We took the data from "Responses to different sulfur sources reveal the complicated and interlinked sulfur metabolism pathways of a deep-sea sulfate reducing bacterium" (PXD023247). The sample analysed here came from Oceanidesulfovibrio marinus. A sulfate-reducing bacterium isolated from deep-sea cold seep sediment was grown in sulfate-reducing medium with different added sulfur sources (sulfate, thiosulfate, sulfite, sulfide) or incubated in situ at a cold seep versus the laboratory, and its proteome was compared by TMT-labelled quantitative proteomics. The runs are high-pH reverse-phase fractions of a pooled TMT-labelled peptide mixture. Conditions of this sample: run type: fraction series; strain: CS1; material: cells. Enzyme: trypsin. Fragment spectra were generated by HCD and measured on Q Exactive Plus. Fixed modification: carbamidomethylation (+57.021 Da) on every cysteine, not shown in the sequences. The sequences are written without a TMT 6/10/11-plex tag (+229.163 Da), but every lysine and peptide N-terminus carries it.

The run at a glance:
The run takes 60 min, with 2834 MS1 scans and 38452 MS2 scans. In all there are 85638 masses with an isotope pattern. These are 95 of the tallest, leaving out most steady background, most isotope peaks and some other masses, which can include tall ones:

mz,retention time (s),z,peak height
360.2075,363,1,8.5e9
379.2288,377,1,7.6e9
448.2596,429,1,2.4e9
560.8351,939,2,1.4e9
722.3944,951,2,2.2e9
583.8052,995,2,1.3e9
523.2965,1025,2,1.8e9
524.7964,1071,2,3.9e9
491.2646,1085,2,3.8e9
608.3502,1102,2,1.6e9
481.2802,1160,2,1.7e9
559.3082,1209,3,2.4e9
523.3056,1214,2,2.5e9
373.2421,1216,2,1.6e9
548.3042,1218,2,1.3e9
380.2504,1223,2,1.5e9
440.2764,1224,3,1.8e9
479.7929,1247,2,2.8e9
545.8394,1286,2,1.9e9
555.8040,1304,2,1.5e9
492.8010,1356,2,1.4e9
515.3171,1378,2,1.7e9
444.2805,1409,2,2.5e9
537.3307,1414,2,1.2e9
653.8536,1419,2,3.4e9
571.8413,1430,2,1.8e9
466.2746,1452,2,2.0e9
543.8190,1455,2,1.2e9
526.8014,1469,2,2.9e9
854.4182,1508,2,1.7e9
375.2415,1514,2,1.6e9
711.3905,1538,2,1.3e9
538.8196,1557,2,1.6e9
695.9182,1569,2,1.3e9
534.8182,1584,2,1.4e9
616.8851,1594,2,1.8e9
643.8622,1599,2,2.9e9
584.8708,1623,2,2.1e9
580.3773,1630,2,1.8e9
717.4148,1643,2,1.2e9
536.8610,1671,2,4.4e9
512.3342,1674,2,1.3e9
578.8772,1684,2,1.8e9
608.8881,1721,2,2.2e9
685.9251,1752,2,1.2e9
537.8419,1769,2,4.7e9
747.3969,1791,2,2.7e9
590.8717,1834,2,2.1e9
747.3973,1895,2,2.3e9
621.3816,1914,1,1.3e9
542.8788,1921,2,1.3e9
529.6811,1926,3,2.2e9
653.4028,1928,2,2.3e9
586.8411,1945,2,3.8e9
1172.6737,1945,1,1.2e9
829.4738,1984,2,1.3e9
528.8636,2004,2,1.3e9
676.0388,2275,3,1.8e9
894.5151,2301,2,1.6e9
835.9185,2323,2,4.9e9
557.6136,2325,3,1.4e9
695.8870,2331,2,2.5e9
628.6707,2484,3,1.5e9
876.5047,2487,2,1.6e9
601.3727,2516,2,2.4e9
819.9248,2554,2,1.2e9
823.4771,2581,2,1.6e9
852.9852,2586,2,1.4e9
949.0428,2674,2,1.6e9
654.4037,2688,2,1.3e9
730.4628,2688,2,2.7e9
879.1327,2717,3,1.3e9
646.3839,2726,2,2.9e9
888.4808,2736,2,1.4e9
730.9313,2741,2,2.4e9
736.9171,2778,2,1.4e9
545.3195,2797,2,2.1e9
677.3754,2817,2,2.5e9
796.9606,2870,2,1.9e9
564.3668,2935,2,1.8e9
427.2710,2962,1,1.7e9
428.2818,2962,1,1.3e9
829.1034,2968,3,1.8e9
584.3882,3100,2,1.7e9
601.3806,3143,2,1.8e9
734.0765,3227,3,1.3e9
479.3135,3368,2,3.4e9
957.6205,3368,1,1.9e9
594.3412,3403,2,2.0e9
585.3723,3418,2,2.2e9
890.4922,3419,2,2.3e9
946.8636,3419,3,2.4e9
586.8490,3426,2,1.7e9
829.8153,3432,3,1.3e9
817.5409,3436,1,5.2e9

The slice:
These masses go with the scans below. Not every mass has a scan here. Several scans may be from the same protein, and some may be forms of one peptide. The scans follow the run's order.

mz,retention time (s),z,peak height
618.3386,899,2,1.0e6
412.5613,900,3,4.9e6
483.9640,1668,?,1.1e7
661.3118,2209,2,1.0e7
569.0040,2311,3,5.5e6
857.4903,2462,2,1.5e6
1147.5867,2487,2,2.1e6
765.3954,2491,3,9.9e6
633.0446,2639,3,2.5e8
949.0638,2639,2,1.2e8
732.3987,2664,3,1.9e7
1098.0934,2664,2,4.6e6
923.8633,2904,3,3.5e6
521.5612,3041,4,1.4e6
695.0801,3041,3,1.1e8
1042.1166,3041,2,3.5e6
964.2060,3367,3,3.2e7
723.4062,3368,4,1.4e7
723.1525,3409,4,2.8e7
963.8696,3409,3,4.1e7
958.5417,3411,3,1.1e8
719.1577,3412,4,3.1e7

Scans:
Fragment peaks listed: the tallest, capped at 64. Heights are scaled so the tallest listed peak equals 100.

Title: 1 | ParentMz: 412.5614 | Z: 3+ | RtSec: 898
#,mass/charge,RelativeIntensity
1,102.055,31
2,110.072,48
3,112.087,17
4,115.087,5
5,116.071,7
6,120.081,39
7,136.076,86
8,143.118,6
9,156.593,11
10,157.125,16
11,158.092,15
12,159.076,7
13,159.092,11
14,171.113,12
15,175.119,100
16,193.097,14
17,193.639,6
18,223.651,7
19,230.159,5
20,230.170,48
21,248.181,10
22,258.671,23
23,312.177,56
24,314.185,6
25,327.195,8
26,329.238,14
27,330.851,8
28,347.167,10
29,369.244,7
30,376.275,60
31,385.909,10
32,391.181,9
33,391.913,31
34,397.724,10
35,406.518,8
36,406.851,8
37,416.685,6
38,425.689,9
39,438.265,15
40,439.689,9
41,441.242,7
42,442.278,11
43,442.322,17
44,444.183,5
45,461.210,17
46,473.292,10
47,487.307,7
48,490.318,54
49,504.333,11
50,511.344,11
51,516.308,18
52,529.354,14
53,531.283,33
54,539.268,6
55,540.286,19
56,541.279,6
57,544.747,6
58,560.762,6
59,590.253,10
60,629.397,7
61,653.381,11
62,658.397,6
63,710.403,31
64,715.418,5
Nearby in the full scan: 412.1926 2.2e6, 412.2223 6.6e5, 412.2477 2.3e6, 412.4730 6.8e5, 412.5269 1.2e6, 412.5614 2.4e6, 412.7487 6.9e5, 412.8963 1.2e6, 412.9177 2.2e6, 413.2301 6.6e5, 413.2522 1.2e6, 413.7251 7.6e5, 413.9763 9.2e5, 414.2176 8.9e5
Proposed peptides:
- RFLENGDR, 99%
From: Translation initiation factor IF-3 (infC, A0A6P1ZKN5)
Assignments: 102.055 [imm. E], 112.087 [imm. R-NH3], 120.081 [imm. F], 158.092 [y1-NH3], 175.119 [y1], 193.639 [b1²⁺], 230.170 [cleaved tag], 347.167 [y3], 444.183 [y4-NH3], 461.210 [y4], 516.308 [b2-NH3], 531.283 [b7²⁺], 590.253 [y5], 629.397 [b3-NH3]

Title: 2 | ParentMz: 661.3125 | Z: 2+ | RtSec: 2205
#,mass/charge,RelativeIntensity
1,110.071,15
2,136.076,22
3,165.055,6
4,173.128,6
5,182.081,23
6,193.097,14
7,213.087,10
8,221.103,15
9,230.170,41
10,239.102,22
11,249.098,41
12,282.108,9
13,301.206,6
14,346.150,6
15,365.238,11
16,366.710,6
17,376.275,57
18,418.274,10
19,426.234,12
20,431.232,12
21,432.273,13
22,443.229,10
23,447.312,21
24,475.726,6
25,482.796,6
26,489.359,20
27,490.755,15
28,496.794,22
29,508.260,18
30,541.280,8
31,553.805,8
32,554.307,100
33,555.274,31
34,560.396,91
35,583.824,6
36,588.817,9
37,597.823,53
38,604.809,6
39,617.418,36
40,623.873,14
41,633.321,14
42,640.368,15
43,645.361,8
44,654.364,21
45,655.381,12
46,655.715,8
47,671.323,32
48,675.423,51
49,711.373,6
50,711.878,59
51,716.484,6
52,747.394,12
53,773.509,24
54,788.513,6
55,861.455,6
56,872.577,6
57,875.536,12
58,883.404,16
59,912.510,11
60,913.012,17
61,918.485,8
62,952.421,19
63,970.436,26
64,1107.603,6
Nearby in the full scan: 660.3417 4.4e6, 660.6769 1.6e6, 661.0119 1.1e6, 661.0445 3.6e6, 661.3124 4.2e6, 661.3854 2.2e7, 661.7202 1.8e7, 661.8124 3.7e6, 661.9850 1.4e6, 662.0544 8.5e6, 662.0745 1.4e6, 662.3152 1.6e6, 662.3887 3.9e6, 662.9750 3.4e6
Proposed peptides:
- YDYPDSIGY, 99%
From: glycine dehydrogenase (aminomethyl-transferring) (E8L03_06065, A0ABX6NFY4)
Assignments: 136.076 [imm. Y], 182.081 [y1], 230.170 [cleaved tag], 239.102 [y2], 365.238 [a1], 508.260 [b2], 671.323 [b3], 883.404 [b5], 952.421 [b6-H2O], 970.436 [b6]

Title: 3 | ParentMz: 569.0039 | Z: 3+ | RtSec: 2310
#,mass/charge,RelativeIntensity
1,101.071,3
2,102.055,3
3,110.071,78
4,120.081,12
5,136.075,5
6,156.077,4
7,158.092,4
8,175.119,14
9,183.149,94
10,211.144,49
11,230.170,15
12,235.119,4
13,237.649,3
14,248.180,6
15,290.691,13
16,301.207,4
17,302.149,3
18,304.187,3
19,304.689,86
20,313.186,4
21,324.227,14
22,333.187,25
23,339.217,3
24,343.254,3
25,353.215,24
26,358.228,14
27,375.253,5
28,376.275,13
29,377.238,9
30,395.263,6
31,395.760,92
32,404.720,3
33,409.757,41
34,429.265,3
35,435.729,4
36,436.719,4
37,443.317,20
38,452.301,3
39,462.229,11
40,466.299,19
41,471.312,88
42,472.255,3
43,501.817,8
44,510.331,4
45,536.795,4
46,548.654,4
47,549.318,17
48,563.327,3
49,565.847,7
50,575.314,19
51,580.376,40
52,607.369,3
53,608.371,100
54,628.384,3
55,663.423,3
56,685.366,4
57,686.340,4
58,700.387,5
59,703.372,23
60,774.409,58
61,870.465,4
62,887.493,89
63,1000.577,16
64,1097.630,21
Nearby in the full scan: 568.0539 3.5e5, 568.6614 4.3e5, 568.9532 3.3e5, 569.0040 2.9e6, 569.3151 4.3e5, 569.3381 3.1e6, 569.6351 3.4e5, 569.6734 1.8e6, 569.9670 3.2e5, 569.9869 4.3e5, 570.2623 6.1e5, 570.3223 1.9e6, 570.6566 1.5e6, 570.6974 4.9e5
Proposed peptides:
- AGLHPILAQLEGTR, 99%
From: glycine dehydrogenase (aminomethyl-transferring) (E8L03_06065, A0ABX6NFY4)
Assignments: 101.071 [imm. Q], 102.055 [imm. E], 110.071 [imm. H], 158.092 [y1-NH3], 175.119 [y1], 183.149 [PI-CO internal], 211.144 [PI internal], 230.170 [cleaved tag], 235.119 [HP internal], 301.207 [b1], 304.689 [b4²⁺], 313.186 [LAQ internal], 324.227 [PIL internal], 333.187 [y3], 353.215 [b5²⁺], 358.228 [b2], 395.263 [PILA internal], 409.757 [b6²⁺], 443.317 [a3], 462.229 [y4], 466.299 [b7²⁺], 471.312 [b3], 501.817 [b8²⁺], 549.318 [y10²⁺], 563.327 [prec-NH3³⁺], 565.847 [b9²⁺], 575.314 [y5], 580.376 [a4], 608.371 [b4], 685.366 [y6-H2O], 686.340 [y6-NH3], 703.372 [y6], 774.409 [y7], 870.465 [y8-NH3], 887.493 [y8], 1000.577 [y9], 1097.630 [y10]

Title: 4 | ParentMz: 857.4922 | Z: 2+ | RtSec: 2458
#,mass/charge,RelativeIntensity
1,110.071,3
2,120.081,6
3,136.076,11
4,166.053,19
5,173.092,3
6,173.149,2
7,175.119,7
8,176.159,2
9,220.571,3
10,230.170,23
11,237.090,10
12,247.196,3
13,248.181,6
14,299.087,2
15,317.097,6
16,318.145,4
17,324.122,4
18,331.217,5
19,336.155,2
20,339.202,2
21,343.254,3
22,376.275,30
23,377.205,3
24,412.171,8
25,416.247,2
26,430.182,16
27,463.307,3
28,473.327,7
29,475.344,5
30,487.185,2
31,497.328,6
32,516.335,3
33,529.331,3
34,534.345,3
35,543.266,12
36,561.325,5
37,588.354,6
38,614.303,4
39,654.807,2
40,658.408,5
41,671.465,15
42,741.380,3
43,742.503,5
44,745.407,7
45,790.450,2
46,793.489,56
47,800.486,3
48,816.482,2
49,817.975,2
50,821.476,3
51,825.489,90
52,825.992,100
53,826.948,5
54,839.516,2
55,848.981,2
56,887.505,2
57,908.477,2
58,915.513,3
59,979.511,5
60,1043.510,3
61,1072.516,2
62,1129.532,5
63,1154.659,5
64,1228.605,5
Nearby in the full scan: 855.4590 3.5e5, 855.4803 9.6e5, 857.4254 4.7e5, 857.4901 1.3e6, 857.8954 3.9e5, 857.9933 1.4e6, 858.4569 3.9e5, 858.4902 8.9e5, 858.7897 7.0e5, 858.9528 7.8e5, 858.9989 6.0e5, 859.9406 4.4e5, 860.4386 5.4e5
Proposed peptides:
- TM[+15.9949]SM[+15.9949]FLAPVVK, 90%
From: Translation initiation factor IF-3 (infC, A0A6P1ZKN5)
Assignments: 120.081 [imm. F], 230.170 [cleaved tag], 331.217 [b1], 376.275 [y1], 475.344 [y2], 671.465 [y4], 742.503 [y5], 825.489 [prec-CH4SO²⁺], 825.992 [prec-CH4SO²⁺+i], 848.981 [prec-NH3²⁺], 908.477 [b6-CH4SO], 979.511 [b7-CH4SO], 1043.510 [b7]

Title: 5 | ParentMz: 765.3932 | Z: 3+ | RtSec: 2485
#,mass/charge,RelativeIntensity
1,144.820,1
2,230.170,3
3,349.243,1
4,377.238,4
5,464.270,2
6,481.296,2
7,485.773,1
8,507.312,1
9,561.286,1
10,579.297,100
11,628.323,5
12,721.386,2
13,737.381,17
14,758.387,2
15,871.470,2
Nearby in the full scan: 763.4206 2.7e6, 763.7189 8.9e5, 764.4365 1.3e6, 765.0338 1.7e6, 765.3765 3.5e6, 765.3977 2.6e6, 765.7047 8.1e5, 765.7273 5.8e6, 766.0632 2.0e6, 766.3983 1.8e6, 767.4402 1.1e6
Proposed peptides:
- DQGLDLVEVAPNADPPVCR, 60%
From: Translation initiation factor IF-3 (infC, A0A6P1ZKN5), if the peptide is right
Assignments: 230.170 [cleaved tag], 628.323 [y5], 758.387 [b5], 871.470 [b6]

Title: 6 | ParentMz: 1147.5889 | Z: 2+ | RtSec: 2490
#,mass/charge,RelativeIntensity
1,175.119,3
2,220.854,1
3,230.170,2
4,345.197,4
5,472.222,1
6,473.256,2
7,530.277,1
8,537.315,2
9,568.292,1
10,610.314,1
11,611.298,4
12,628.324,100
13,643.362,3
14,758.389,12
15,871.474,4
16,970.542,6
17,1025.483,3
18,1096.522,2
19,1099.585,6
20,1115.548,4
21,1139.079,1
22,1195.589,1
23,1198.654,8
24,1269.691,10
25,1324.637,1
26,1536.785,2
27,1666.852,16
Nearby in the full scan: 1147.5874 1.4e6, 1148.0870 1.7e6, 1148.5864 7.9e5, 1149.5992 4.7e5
Proposed peptides:
- DQGLDLVEVAPNADPPVCR, 99%
From: Translation initiation factor IF-3 (infC, A0A6P1ZKN5)
Assignments: 175.119 [y1], 230.170 [cleaved tag], 345.197 [b1], 473.256 [b2], 530.277 [b3], 611.298 [y5-NH3], 628.324 [y5], 643.362 [b4], 758.389 [b5], 871.474 [b6], 970.542 [b7], 1025.483 [y9], 1096.522 [y10], 1099.585 [b8], 1139.079 [prec-NH3²⁺], 1195.589 [y11], 1198.654 [b9], 1269.691 [b10], 1324.637 [y12], 1536.785 [y14], 1666.852 [b14]

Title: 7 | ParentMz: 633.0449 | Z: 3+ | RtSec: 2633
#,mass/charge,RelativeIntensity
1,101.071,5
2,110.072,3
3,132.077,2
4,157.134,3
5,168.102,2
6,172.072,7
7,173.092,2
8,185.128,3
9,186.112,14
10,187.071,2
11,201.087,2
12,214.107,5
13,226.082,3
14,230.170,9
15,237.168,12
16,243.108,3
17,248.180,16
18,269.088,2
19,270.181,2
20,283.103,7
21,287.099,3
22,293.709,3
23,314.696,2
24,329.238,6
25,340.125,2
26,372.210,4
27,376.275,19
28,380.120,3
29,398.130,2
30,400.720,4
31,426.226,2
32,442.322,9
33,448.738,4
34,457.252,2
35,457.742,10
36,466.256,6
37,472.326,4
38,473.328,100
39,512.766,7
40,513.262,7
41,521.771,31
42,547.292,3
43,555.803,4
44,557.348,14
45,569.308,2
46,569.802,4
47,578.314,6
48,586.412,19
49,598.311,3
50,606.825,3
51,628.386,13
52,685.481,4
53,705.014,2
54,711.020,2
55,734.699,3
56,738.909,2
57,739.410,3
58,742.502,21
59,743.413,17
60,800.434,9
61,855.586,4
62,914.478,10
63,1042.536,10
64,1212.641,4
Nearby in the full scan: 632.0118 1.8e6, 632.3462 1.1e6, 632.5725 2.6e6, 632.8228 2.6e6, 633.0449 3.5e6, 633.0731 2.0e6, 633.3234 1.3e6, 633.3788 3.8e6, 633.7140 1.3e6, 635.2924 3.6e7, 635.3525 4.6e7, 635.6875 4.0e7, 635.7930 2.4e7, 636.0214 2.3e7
Proposed peptides:
- VIDADGNQLGVLPK, 99%
From: Translation initiation factor IF-3 (infC, A0A6P1ZKN5)
Assignments: 101.071 [imm. Q], 172.072 [GN internal], 187.071 [DA internal], 230.170 [cleaved tag], 237.168 [y2²⁺], 243.108 [NQ internal], 270.181 [LGV internal], 287.099 [DGN internal], 293.709 [y3²⁺], 329.238 [b1], 376.275 [y1], 442.322 [b2], 473.328 [y2], 557.348 [b3], 586.412 [y3], 628.386 [b4], 685.481 [y4], 742.502 [y5], 743.413 [b5], 800.434 [b6], 855.586 [y6], 914.478 [b7], 1042.536 [b8], 1212.641 [b10]

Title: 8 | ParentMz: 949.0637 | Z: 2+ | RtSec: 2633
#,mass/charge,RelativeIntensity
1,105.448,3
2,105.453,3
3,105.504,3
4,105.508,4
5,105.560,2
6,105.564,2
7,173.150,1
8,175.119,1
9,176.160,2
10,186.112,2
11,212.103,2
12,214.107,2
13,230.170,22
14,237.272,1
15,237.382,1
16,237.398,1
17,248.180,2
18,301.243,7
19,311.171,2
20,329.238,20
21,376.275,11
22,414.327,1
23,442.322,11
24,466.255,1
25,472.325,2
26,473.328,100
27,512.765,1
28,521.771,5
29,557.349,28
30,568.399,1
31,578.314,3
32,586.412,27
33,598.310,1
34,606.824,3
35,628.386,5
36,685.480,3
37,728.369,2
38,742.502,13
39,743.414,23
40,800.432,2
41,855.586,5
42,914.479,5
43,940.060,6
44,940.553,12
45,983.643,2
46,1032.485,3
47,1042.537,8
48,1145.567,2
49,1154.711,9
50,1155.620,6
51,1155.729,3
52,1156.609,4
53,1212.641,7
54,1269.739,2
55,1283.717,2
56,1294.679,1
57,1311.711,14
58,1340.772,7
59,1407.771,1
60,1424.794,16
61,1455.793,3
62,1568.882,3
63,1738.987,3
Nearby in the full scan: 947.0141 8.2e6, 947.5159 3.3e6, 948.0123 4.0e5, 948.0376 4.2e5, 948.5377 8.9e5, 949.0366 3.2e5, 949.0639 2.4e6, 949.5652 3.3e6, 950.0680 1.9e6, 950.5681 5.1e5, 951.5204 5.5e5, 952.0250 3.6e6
Same neutral mass as scan 7, at another charge and at about the same time. The peaks in common include scan 7's b8, b10, y1, y2, y3, y4, y5 and y6.
Proposed peptides:
- VIDADGNQLGVLPK, 99%
From: Translation initiation factor IF-3 (infC, A0A6P1ZKN5)
Assignments: 230.170 [cleaved tag], 301.243 [a1], 329.238 [b1], 376.275 [y1], 414.327 [a2], 442.322 [b2], 473.328 [y2], 557.349 [b3], 568.399 [y3-H2O], 586.412 [y3], 628.386 [b4], 685.480 [y4], 742.502 [y5], 743.414 [b5], 800.432 [b6], 855.586 [y6], 914.479 [b7], 940.060 [prec-H2O²⁺], 940.553 [prec-NH3²⁺], 983.643 [y7], 1042.537 [b8], 1154.711 [y9], 1155.620 [b9], 1212.641 [b10], 1269.739 [y10], 1283.717 [a11], 1294.679 [b11-NH3], 1311.711 [b11], 1340.772 [y11], 1407.771 [b12-NH3], 1424.794 [b12], 1455.793 [y12], 1568.882 [y13]

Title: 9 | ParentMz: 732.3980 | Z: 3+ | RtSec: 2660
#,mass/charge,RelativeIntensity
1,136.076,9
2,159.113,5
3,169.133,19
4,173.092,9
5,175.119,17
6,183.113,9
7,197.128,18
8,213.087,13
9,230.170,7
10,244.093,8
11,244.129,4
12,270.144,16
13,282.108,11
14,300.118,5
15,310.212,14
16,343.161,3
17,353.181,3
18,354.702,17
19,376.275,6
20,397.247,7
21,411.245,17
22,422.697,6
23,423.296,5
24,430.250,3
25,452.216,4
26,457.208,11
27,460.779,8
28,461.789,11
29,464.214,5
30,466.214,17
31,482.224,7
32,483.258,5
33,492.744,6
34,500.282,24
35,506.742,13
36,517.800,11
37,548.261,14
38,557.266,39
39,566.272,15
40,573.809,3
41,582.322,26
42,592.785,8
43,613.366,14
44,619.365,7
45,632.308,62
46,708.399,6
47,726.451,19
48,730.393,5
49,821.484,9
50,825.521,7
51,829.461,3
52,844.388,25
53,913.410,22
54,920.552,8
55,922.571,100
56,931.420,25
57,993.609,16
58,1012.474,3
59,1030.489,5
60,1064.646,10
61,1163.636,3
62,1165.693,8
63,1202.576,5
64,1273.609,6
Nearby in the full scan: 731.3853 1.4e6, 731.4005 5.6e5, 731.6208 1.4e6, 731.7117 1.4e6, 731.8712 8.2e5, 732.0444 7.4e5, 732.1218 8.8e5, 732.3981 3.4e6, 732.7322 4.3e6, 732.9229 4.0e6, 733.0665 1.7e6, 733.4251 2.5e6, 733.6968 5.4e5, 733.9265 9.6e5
Proposed peptides:
- AESDPDSVTAAPVLLPVER, 99%
From: glycine dehydrogenase (aminomethyl-transferring) (E8L03_06065, A0ABX6NFY4)
Assignments: 169.133 [PV-CO internal], 173.092 [TA internal], 175.119 [y1], 197.128 [PV internal], 213.087 [DP internal], 230.170 [cleaved tag], 244.129 [TAA internal], 282.108 [SDP-H2O internal], 300.118 [SDP internal], 310.212 [PVL internal], 423.296 [PVLL internal], 430.250 [b2], 461.789 [y8²⁺], 483.258 [y4-NH3], 500.282 [y4], 613.366 [y5], 632.308 [b4], 726.451 [y6], 825.521 [y7], 844.388 [b6], 913.410 [b7-H2O], 922.571 [y8], 931.420 [b7], 993.609 [y9], 1012.474 [b8-H2O], 1030.489 [b8], 1064.646 [y10], 1165.693 [y11], 1202.576 [b10], 1273.609 [b11]

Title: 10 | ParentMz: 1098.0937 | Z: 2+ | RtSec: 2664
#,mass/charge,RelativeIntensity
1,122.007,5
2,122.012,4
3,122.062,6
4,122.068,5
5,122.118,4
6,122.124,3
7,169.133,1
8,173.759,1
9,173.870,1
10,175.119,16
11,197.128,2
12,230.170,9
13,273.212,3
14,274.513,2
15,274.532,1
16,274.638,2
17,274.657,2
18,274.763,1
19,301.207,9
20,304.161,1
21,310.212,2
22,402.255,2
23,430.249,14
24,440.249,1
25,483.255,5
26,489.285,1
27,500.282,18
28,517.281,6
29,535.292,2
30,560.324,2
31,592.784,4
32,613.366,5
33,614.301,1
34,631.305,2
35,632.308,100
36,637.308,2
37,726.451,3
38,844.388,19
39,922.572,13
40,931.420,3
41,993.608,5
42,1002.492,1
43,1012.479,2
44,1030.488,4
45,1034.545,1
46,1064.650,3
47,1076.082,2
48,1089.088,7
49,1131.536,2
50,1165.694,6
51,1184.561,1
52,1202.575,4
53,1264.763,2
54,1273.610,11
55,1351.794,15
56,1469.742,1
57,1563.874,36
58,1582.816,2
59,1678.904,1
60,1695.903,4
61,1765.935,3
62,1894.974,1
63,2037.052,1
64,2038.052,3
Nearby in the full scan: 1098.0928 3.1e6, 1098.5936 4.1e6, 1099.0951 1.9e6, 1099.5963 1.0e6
Same neutral mass as scan 9, at another charge and at about the same time. The peaks in common include that scan's y1, y4, y5, y6, y8, y9, y10 and y11.
Proposed peptides:
- AESDPDSVTAAPVLLPVER, 99%
From: glycine dehydrogenase (aminomethyl-transferring) (E8L03_06065, A0ABX6NFY4)
Assignments: 169.133 [PV-CO internal], 175.119 [y1], 197.128 [PV internal], 230.170 [cleaved tag], 273.212 [a1], 301.207 [b1], 304.161 [y2], 310.212 [PVL internal], 402.255 [a2], 430.249 [b2], 483.255 [y4-NH3], 489.285 [a3], 500.282 [y4], 517.281 [b3], 613.366 [y5], 614.301 [b4-H2O], 632.308 [b4], 726.451 [y6], 844.388 [b6], 922.572 [y8], 931.420 [b7], 993.608 [y9], 1002.492 [a8], 1012.479 [b8-H2O], 1030.488 [b8], 1064.650 [y10], 1089.088 [prec-H2O²⁺], 1131.536 [b9], 1165.694 [y11], 1184.561 [b10-H2O], 1202.575 [b10], 1264.763 [y12], 1273.610 [b11], 1351.794 [y13], 1469.742 [b13], 1563.874 [y15], 1582.816 [b14], 1678.904 [y16], 1695.903 [b15], 1765.935 [y17], 1894.974 [y18]

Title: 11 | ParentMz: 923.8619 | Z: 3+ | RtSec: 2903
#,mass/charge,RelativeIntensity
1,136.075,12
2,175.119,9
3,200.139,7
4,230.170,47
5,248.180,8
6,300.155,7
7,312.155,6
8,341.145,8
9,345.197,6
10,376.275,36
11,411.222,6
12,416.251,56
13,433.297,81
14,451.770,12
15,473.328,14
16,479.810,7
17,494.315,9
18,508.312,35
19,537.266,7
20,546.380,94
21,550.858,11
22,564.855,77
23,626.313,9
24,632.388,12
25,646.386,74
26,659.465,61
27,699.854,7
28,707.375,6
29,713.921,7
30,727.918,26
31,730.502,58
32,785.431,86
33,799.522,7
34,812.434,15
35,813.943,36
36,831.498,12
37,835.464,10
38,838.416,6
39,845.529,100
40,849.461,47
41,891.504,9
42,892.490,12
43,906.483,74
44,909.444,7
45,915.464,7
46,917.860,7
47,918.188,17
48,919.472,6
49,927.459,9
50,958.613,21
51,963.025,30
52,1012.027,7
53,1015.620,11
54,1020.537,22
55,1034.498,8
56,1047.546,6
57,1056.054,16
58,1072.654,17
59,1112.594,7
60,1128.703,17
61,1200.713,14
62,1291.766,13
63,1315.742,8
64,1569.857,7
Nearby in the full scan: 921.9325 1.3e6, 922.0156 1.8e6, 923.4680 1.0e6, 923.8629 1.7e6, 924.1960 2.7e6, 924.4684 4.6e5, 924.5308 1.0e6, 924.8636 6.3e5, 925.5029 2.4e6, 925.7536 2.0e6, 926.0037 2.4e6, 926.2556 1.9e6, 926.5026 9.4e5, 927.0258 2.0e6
Proposed peptides:
- EKDALLYYDGANLN[+0.9840]AILGK, 95%
From: glycine dehydrogenase (aminomethyl-transferring) (E8L03_06065, A0ABX6NFY4)
Assignments: 136.075 [imm. Y], 230.170 [cleaved tag], 300.155 [DAL internal], 376.275 [y1], 416.251 [b3²⁺], 433.297 [y2], 451.770 [b4²⁺], 479.810 [y7²⁺], 508.312 [b5²⁺], 546.380 [y3], 564.855 [b6²⁺], 646.386 [b7²⁺], 659.465 [y4], 727.918 [b8²⁺], 730.502 [y5], 785.431 [b9²⁺], 812.434 [y13-H2O²⁺], 813.943 [b10²⁺], 831.498 [b3], 845.529 [y6], 849.461 [b11²⁺], 906.483 [b12²⁺], 917.860 [prec-H2O³⁺], 918.188 [prec-NH3³⁺], 958.613 [y7], 963.025 [b13²⁺], 1012.027 [b14-NH3²⁺], 1015.620 [b5], 1020.537 [b14²⁺], 1047.546 [b15-NH3²⁺], 1056.054 [b15²⁺], 1072.654 [y8], 1112.594 [b16²⁺], 1128.703 [b6], 1200.713 [y10], 1291.766 [b7], 1315.742 [y11], 1569.857 [b9]

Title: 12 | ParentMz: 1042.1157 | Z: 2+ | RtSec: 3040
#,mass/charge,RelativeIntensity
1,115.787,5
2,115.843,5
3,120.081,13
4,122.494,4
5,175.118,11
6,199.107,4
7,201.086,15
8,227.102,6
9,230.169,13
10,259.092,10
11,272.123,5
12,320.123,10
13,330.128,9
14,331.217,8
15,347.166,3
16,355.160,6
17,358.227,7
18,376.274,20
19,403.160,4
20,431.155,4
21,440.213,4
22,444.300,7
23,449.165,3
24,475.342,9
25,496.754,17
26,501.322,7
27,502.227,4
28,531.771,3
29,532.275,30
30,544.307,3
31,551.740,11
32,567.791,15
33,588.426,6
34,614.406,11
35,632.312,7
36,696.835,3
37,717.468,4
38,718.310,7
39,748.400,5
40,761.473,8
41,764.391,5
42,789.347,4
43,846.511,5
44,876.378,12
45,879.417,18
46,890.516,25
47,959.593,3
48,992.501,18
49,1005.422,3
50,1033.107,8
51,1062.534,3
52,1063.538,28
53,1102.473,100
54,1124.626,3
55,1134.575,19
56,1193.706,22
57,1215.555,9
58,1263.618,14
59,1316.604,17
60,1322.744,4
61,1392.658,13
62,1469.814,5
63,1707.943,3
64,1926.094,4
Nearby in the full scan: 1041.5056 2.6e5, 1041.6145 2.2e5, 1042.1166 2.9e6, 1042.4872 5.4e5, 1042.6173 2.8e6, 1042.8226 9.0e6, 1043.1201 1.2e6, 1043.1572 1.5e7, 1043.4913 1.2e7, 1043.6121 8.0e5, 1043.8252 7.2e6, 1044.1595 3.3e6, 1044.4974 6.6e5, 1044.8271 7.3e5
Proposed peptides:
- TLGLFEPHLEEIVK, 99%
From: glycine dehydrogenase (aminomethyl-transferring) (E8L03_06065, A0ABX6NFY4)
Assignments: 120.081 [imm. F], 230.169 [cleaved tag], 331.217 [b1], 376.274 [y1], 444.300 [b2], 475.342 [y2], 501.322 [b3], 588.426 [y3], 614.406 [b4], 717.468 [y4], 748.400 [b11²⁺], 761.473 [b5], 846.511 [y5], 890.516 [b6], 959.593 [y6], 1033.107 [prec-H2O²⁺], 1124.626 [b8], 1193.706 [y8], 1322.744 [y9], 1469.814 [y10], 1707.943 [b13]

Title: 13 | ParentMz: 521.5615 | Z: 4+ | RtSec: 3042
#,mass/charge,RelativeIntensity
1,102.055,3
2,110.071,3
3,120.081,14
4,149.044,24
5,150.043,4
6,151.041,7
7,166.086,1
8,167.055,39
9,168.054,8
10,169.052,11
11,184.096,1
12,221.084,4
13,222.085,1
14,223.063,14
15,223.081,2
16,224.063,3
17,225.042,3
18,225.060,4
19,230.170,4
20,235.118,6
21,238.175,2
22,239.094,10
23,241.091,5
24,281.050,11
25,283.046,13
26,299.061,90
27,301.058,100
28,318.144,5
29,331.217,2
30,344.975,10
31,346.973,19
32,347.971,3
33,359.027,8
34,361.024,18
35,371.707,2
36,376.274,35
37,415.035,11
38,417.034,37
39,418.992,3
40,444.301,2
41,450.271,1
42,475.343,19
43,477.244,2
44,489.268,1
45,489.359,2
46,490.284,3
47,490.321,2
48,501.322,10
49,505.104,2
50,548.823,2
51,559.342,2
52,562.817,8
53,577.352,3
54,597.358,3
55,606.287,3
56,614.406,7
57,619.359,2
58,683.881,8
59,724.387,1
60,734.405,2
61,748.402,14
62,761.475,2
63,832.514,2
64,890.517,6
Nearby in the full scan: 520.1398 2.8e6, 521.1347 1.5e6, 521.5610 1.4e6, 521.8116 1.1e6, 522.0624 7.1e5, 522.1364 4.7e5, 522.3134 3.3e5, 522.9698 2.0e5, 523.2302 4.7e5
Same neutral mass as scan 12, in a different charge state and at about the same time. Recurring here: that scan's b2, b3, b4, b5, b6, b11²⁺, y1 and y2.
Proposed peptides:
- TLGLFEPHLEEIVK, 99%
From: glycine dehydrogenase (aminomethyl-transferring) (E8L03_06065, A0ABX6NFY4)
Assignments: 102.055 [imm. E], 110.071 [imm. H], 120.081 [imm. F], 230.170 [cleaved tag], 238.175 [y2²⁺], 331.217 [b1], 376.274 [y1], 444.301 [b2], 475.343 [y2], 477.244 [EPHL internal], 501.322 [b3], 562.817 [b8²⁺], 597.358 [y8²⁺], 606.287 [PHLEE internal], 614.406 [b4], 619.359 [b9²⁺], 683.881 [b10²⁺], 748.402 [b11²⁺], 761.475 [b5], 890.517 [b6]

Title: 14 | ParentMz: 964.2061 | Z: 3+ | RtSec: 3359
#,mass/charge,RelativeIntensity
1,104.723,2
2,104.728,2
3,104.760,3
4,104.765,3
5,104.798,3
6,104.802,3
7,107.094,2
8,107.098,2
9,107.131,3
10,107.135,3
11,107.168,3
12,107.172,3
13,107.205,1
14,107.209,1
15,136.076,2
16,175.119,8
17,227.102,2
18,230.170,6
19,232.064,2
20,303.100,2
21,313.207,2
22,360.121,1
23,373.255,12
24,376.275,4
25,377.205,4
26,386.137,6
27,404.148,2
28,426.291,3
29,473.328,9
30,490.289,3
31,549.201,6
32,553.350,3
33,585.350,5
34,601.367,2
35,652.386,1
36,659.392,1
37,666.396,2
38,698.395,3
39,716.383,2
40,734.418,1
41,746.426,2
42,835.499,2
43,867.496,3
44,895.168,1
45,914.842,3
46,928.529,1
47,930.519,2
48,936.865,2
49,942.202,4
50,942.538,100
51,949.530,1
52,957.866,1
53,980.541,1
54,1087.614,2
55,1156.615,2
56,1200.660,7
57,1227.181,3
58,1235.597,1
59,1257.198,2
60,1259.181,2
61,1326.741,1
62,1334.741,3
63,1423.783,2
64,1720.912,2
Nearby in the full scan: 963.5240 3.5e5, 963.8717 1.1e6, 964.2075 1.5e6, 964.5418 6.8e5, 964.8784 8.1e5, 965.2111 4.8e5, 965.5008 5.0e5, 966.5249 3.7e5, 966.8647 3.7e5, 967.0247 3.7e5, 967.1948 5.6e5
Proposed peptides:
- M[+15.9949]LPEALLRPEAPGLPELSELDVVR isolated at M+1, 99%
From: glycine dehydrogenase (aminomethyl-transferring) (E8L03_06065, A0ABX6NFY4)
Assignments: 175.119 [y1], 230.170 [cleaved tag], 373.255 [y3], 377.205 [b1], 426.291 [b2-CH4SO], 490.289 [b2], 585.350 [b8²⁺], 601.367 [y5], 652.386 [b4-CH4SO], 698.395 [b10²⁺], 716.383 [b4], 867.496 [b14²⁺], 930.519 [y8], 942.538 [prec-CH4SO³⁺], 957.866 [prec-H2O³⁺], 980.541 [b16²⁺], 1087.614 [y20²⁺], 1156.615 [y10], 1200.660 [y22²⁺], 1257.198 [y23²⁺], 1259.181 [b21²⁺], 1326.741 [y12], 1423.783 [y13], 1720.912 [y16]

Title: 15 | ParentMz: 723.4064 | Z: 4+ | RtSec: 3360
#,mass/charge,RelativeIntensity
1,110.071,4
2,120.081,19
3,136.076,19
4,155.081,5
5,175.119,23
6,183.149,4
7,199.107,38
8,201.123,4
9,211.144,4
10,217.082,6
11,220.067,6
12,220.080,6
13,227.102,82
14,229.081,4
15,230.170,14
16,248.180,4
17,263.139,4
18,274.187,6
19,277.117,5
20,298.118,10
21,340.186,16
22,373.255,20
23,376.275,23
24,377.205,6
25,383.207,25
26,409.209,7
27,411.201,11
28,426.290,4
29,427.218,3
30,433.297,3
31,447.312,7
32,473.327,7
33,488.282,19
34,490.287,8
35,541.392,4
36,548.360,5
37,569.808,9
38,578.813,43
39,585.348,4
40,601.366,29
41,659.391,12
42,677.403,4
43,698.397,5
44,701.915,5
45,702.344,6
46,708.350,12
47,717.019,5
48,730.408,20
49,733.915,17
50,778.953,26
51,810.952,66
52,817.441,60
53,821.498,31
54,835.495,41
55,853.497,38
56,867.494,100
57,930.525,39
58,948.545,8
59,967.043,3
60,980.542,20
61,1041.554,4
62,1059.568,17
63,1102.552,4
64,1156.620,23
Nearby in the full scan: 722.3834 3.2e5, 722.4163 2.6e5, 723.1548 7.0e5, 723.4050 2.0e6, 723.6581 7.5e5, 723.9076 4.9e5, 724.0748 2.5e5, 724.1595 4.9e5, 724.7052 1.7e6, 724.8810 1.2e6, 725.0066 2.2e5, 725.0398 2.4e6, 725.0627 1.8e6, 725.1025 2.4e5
Proposed peptides:
- M[+15.9949]LPEALLRPEAPGLPELSELDVVR isolated at M+1, 99%
From: glycine dehydrogenase (aminomethyl-transferring) (E8L03_06065, A0ABX6NFY4)
Assignments: 155.081 [PG internal], 175.119 [y1], 183.149 [LP-CO internal], 199.107 [PE-CO internal], 201.123 [LS internal], 211.144 [LP internal], 217.082 [SE internal], 227.102 [PE internal], 230.170 [cleaved tag], 274.187 [y2], 340.186 [LPE internal], 373.255 [y3], 377.205 [b1], 426.290 [b2-CH4SO], 427.218 [PELS internal], 488.282 [y4], 490.287 [b2], 569.808 [y10-H2O²⁺], 578.813 [y10²⁺], 585.348 [b8²⁺], 601.366 [y5], 698.397 [b10²⁺], 730.408 [y6], 733.915 [b11²⁺], 810.952 [b13²⁺], 817.441 [y7], 867.494 [b14²⁺], 930.525 [y8], 980.542 [b16²⁺], 1041.554 [y9-H2O], 1059.568 [y9], 1156.620 [y10]

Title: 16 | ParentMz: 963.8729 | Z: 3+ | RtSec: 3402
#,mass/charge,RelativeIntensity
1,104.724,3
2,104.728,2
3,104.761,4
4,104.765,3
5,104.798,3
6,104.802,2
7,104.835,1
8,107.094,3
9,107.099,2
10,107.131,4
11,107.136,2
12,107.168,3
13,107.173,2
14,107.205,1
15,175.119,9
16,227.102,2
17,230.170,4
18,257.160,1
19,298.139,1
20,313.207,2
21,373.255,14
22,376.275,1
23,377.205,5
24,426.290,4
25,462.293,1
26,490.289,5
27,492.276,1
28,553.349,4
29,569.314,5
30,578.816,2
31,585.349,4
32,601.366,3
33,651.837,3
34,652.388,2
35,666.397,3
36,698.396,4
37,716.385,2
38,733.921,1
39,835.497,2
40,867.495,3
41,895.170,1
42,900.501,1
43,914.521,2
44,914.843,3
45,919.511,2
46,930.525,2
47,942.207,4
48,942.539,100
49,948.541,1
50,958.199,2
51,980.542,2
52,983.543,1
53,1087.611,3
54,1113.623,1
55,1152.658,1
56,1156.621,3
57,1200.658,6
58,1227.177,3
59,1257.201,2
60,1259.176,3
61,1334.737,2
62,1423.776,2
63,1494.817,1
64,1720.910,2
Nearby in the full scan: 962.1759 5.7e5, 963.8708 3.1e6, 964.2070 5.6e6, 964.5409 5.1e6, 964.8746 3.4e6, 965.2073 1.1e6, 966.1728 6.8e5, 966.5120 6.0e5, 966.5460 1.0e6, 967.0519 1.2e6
Proposed peptides:
- M[+15.9949]LPEALLRPEAPGLPELSELDVVR, 99%
From: glycine dehydrogenase (aminomethyl-transferring) (E8L03_06065, A0ABX6NFY4)
Assignments: 175.119 [y1], 230.170 [cleaved tag], 257.160 [y2-NH3], 298.139 [PEA internal], 373.255 [y3], 377.205 [b1], 426.290 [b2-CH4SO], 462.293 [a2], 490.289 [b2], 578.816 [y10²⁺], 585.349 [b8²⁺], 601.366 [y5], 652.388 [b4-CH4SO], 698.396 [b10²⁺], 716.385 [b4], 733.921 [b11²⁺], 867.495 [b14²⁺], 900.501 [b6], 930.525 [y8], 942.539 [prec-CH4SO³⁺], 958.199 [prec-NH3³⁺], 980.542 [b16²⁺], 1087.611 [y20²⁺], 1152.658 [b8-NH3], 1156.621 [y10], 1200.658 [y22²⁺], 1257.201 [y23²⁺], 1259.176 [b21²⁺], 1423.776 [y13], 1494.817 [y14], 1720.910 [y16]

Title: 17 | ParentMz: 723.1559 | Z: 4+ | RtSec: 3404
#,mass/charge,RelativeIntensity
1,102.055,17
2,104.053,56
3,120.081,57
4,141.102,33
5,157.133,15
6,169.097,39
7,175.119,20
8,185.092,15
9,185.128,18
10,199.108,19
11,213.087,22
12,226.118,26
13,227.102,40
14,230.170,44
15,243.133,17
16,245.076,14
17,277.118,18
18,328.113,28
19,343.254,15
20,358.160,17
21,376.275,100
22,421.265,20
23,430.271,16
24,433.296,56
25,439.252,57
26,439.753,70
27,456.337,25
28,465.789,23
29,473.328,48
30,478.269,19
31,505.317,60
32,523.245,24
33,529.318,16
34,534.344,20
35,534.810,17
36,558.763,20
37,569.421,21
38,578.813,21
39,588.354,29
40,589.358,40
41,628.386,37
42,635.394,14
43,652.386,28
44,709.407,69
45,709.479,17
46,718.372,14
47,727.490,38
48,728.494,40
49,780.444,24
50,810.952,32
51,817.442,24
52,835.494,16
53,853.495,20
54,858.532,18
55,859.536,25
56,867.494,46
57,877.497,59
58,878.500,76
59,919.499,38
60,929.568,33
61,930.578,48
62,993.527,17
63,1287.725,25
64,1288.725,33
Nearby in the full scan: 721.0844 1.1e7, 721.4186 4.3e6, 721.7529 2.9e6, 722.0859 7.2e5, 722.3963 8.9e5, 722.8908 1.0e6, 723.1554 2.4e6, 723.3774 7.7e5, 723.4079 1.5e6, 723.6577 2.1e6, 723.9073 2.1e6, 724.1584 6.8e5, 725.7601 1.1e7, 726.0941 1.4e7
The same neutral mass as scan 16, in a different charge state and at about the same time. The peaks in common include scan 16's b14²⁺, y1 and y10²⁺.
Proposed peptides:
- M[+15.9949]LPEALLRPEAPGLPELSELDVVR, 60%
From: glycine dehydrogenase (aminomethyl-transferring) (E8L03_06065, A0ABX6NFY4), if the peptide is right
Assignments: 102.055 [imm. E], 104.053 [imm. M], 175.119 [y1], 230.170 [cleaved tag], 578.813 [y10²⁺], 652.386 [b4-CH4SO], 810.952 [b13²⁺], 817.442 [y7], 867.494 [b14²⁺]

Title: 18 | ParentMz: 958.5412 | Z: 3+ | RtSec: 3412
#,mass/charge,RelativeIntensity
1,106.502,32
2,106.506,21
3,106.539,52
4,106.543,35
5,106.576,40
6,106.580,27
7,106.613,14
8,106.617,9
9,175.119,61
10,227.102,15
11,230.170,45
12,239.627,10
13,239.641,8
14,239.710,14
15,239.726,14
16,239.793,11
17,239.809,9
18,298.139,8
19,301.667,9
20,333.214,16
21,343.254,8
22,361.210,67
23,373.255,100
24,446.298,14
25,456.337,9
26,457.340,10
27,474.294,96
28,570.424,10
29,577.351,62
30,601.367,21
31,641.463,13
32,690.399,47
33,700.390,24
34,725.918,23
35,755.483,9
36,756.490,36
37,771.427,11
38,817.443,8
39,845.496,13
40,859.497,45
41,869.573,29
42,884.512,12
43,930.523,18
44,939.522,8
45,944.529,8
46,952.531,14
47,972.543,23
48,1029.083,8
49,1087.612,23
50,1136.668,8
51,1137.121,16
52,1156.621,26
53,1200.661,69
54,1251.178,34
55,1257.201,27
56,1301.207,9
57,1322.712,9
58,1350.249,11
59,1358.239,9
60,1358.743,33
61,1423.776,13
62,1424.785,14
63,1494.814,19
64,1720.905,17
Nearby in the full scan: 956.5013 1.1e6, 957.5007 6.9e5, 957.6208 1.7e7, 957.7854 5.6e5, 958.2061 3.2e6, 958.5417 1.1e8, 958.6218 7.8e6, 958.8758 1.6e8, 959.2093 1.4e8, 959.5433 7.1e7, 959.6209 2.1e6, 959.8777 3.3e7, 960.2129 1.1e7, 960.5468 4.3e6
Relative to scan 16, the neutral mass is about 16.00 Da lighter. Recurring here: that scan's y8, y10, y13, y14, y16, y20²⁺, y22²⁺ and y23²⁺. Shifted by that mass, divided by the ion's charge: scan 16's b1 to 361.210, b2 to 474.294, b4 to 700.390, b6 to 884.512, b8²⁺ to 577.351.
Proposed peptides:
- MLPEALLRPEAPGLPELSELDVVR, 99%
From: glycine dehydrogenase (aminomethyl-transferring) (E8L03_06065, A0ABX6NFY4)
Assignments: 175.119 [y1], 227.102 [PE internal], 230.170 [cleaved tag], 298.139 [PEA internal], 333.214 [a1], 361.210 [b1], 373.255 [y3], 446.298 [a2], 474.294 [b2], 577.351 [b8²⁺], 601.367 [y5], 690.399 [b10²⁺], 700.390 [b4], 725.918 [b11²⁺], 771.427 [b5], 817.443 [y7], 859.497 [b14²⁺], 884.512 [b6], 930.523 [y8], 952.531 [prec-H2O³⁺], 972.543 [b16²⁺], 1029.083 [b17²⁺], 1087.612 [y20²⁺], 1136.668 [b8-NH3], 1137.121 [b19²⁺], 1156.621 [y10], 1200.661 [y22²⁺], 1251.178 [b21²⁺], 1257.201 [y23²⁺], 1350.249 [b23²⁺], 1423.776 [y13], 1424.785 [y13+i], 1494.814 [y14], 1720.905 [y16]

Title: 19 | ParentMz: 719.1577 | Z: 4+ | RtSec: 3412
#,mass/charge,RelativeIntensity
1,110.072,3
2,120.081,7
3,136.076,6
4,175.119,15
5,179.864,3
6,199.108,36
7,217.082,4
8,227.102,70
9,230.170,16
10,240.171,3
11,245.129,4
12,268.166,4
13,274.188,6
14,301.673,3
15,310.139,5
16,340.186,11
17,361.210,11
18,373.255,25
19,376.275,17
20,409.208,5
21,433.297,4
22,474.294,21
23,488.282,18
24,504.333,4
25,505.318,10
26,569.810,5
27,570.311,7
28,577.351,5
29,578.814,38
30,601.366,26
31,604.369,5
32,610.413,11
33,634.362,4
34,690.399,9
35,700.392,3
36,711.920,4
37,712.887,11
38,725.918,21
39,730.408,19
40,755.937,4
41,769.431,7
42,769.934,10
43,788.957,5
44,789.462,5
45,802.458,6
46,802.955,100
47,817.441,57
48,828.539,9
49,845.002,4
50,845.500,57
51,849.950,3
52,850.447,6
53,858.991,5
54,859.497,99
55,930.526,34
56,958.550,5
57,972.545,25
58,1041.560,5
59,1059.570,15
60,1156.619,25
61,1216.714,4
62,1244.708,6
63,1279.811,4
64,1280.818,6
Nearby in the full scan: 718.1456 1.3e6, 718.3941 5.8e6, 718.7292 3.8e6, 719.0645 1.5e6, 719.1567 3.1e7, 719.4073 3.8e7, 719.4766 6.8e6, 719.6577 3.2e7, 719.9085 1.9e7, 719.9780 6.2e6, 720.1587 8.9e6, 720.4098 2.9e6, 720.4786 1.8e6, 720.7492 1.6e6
Same neutral mass as scan 18, in a different charge state and at about the same time. Recurring here: that scan's b14²⁺, b16²⁺, y1, y3, y5, y7, y8 and y10.
Proposed peptides:
- MLPEALLRPEAPGLPELSELDVVR, 99%
From: glycine dehydrogenase (aminomethyl-transferring) (E8L03_06065, A0ABX6NFY4)
Assignments: 175.119 [y1], 199.108 [PE-CO internal], 217.082 [SE internal], 227.102 [PE internal], 230.170 [cleaved tag], 268.166 [PGL internal], 274.188 [y2], 340.186 [LPE internal], 361.210 [b1], 373.255 [y3], 474.294 [b2], 488.282 [y4], 569.810 [y10-H2O²⁺], 570.311 [y10-H2O²⁺+i], 577.351 [b8²⁺], 578.814 [y10²⁺], 601.366 [y5], 690.399 [b10²⁺], 700.392 [b4], 725.918 [b11²⁺], 730.408 [y6], 802.955 [b13²⁺], 817.441 [y7], 859.497 [b14²⁺], 930.526 [y8], 972.545 [b16²⁺], 1041.560 [y9-H2O], 1059.570 [y9], 1156.619 [y10]

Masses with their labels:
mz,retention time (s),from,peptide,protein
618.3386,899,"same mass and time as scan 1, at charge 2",RFLENGDR,infC
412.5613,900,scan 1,RFLENGDR,infC
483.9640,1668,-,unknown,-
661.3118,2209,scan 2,YDYPDSIGY,glycine dehydrogenase (aminomethyl-transferring) (A0ABX6NFY4)
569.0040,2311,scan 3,AGLHPILAQLEGTR,glycine dehydrogenase (aminomethyl-transferring) (A0ABX6NFY4)
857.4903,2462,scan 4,TM[+15.9949]SM[+15.9949]FLAPVVK,infC
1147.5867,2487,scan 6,DQGLDLVEVAPNADPPVCR,infC
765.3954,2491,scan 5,DQGLDLVEVAPNADPPVCR (uncertain),"infC, if the peptide is right"
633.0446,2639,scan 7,VIDADGNQLGVLPK,infC
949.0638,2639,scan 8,VIDADGNQLGVLPK,infC
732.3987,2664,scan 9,AESDPDSVTAAPVLLPVER,glycine dehydrogenase (aminomethyl-transferring) (A0ABX6NFY4)
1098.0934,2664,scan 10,AESDPDSVTAAPVLLPVER,glycine dehydrogenase (aminomethyl-transferring) (A0ABX6NFY4)
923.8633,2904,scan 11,EKDALLYYDGANLN[+0.9840]AILGK,glycine dehydrogenase (aminomethyl-transferring) (A0ABX6NFY4)
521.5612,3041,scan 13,TLGLFEPHLEEIVK,glycine dehydrogenase (aminomethyl-transferring) (A0ABX6NFY4)
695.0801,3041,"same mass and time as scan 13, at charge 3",TLGLFEPHLEEIVK,glycine dehydrogenase (aminomethyl-transferring) (A0ABX6NFY4)
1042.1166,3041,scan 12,TLGLFEPHLEEIVK,glycine dehydrogenase (aminomethyl-transferring) (A0ABX6NFY4)
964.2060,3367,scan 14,M[+15.9949]LPEALLRPEAPGLPELSELDVVR isolated at M+1,glycine dehydrogenase (aminomethyl-transferring) (A0ABX6NFY4)
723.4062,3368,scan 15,M[+15.9949]LPEALLRPEAPGLPELSELDVVR isolated at M+1,glycine dehydrogenase (aminomethyl-transferring) (A0ABX6NFY4)
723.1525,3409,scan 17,M[+15.9949]LPEALLRPEAPGLPELSELDVVR (uncertain),"glycine dehydrogenase (aminomethyl-transferring) (A0ABX6NFY4), if the peptide is right"
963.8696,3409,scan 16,M[+15.9949]LPEALLRPEAPGLPELSELDVVR,glycine dehydrogenase (aminomethyl-transferring) (A0ABX6NFY4)
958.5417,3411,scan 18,MLPEALLRPEAPGLPELSELDVVR,glycine dehydrogenase (aminomethyl-transferring) (A0ABX6NFY4)
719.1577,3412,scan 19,MLPEALLRPEAPGLPELSELDVVR,glycine dehydrogenase (aminomethyl-transferring) (A0ABX6NFY4)

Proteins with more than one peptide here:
- Scans 1, 4, 6, 7 and 8: 4 peptides of Translation initiation factor IF-3 (infC, A0A6P1ZKN5). These scans cover residues 22-35, 44-62, 112-119 and 164-174 of its 176 residues. Scan 5 may belong here too.
- Scans 2, 3, 9, 10, 11, 12, 13, 14, 15, 16, 18 and 19: 6 peptides of glycine dehydrogenase (aminomethyl-transferring) (E8L03_06065, A0ABX6NFY4). These scans cover residues 27-50, 91-104, 216-229, 233-251, 310-318 and 446-464 of its 484 residues. Scan 17 may belong here too.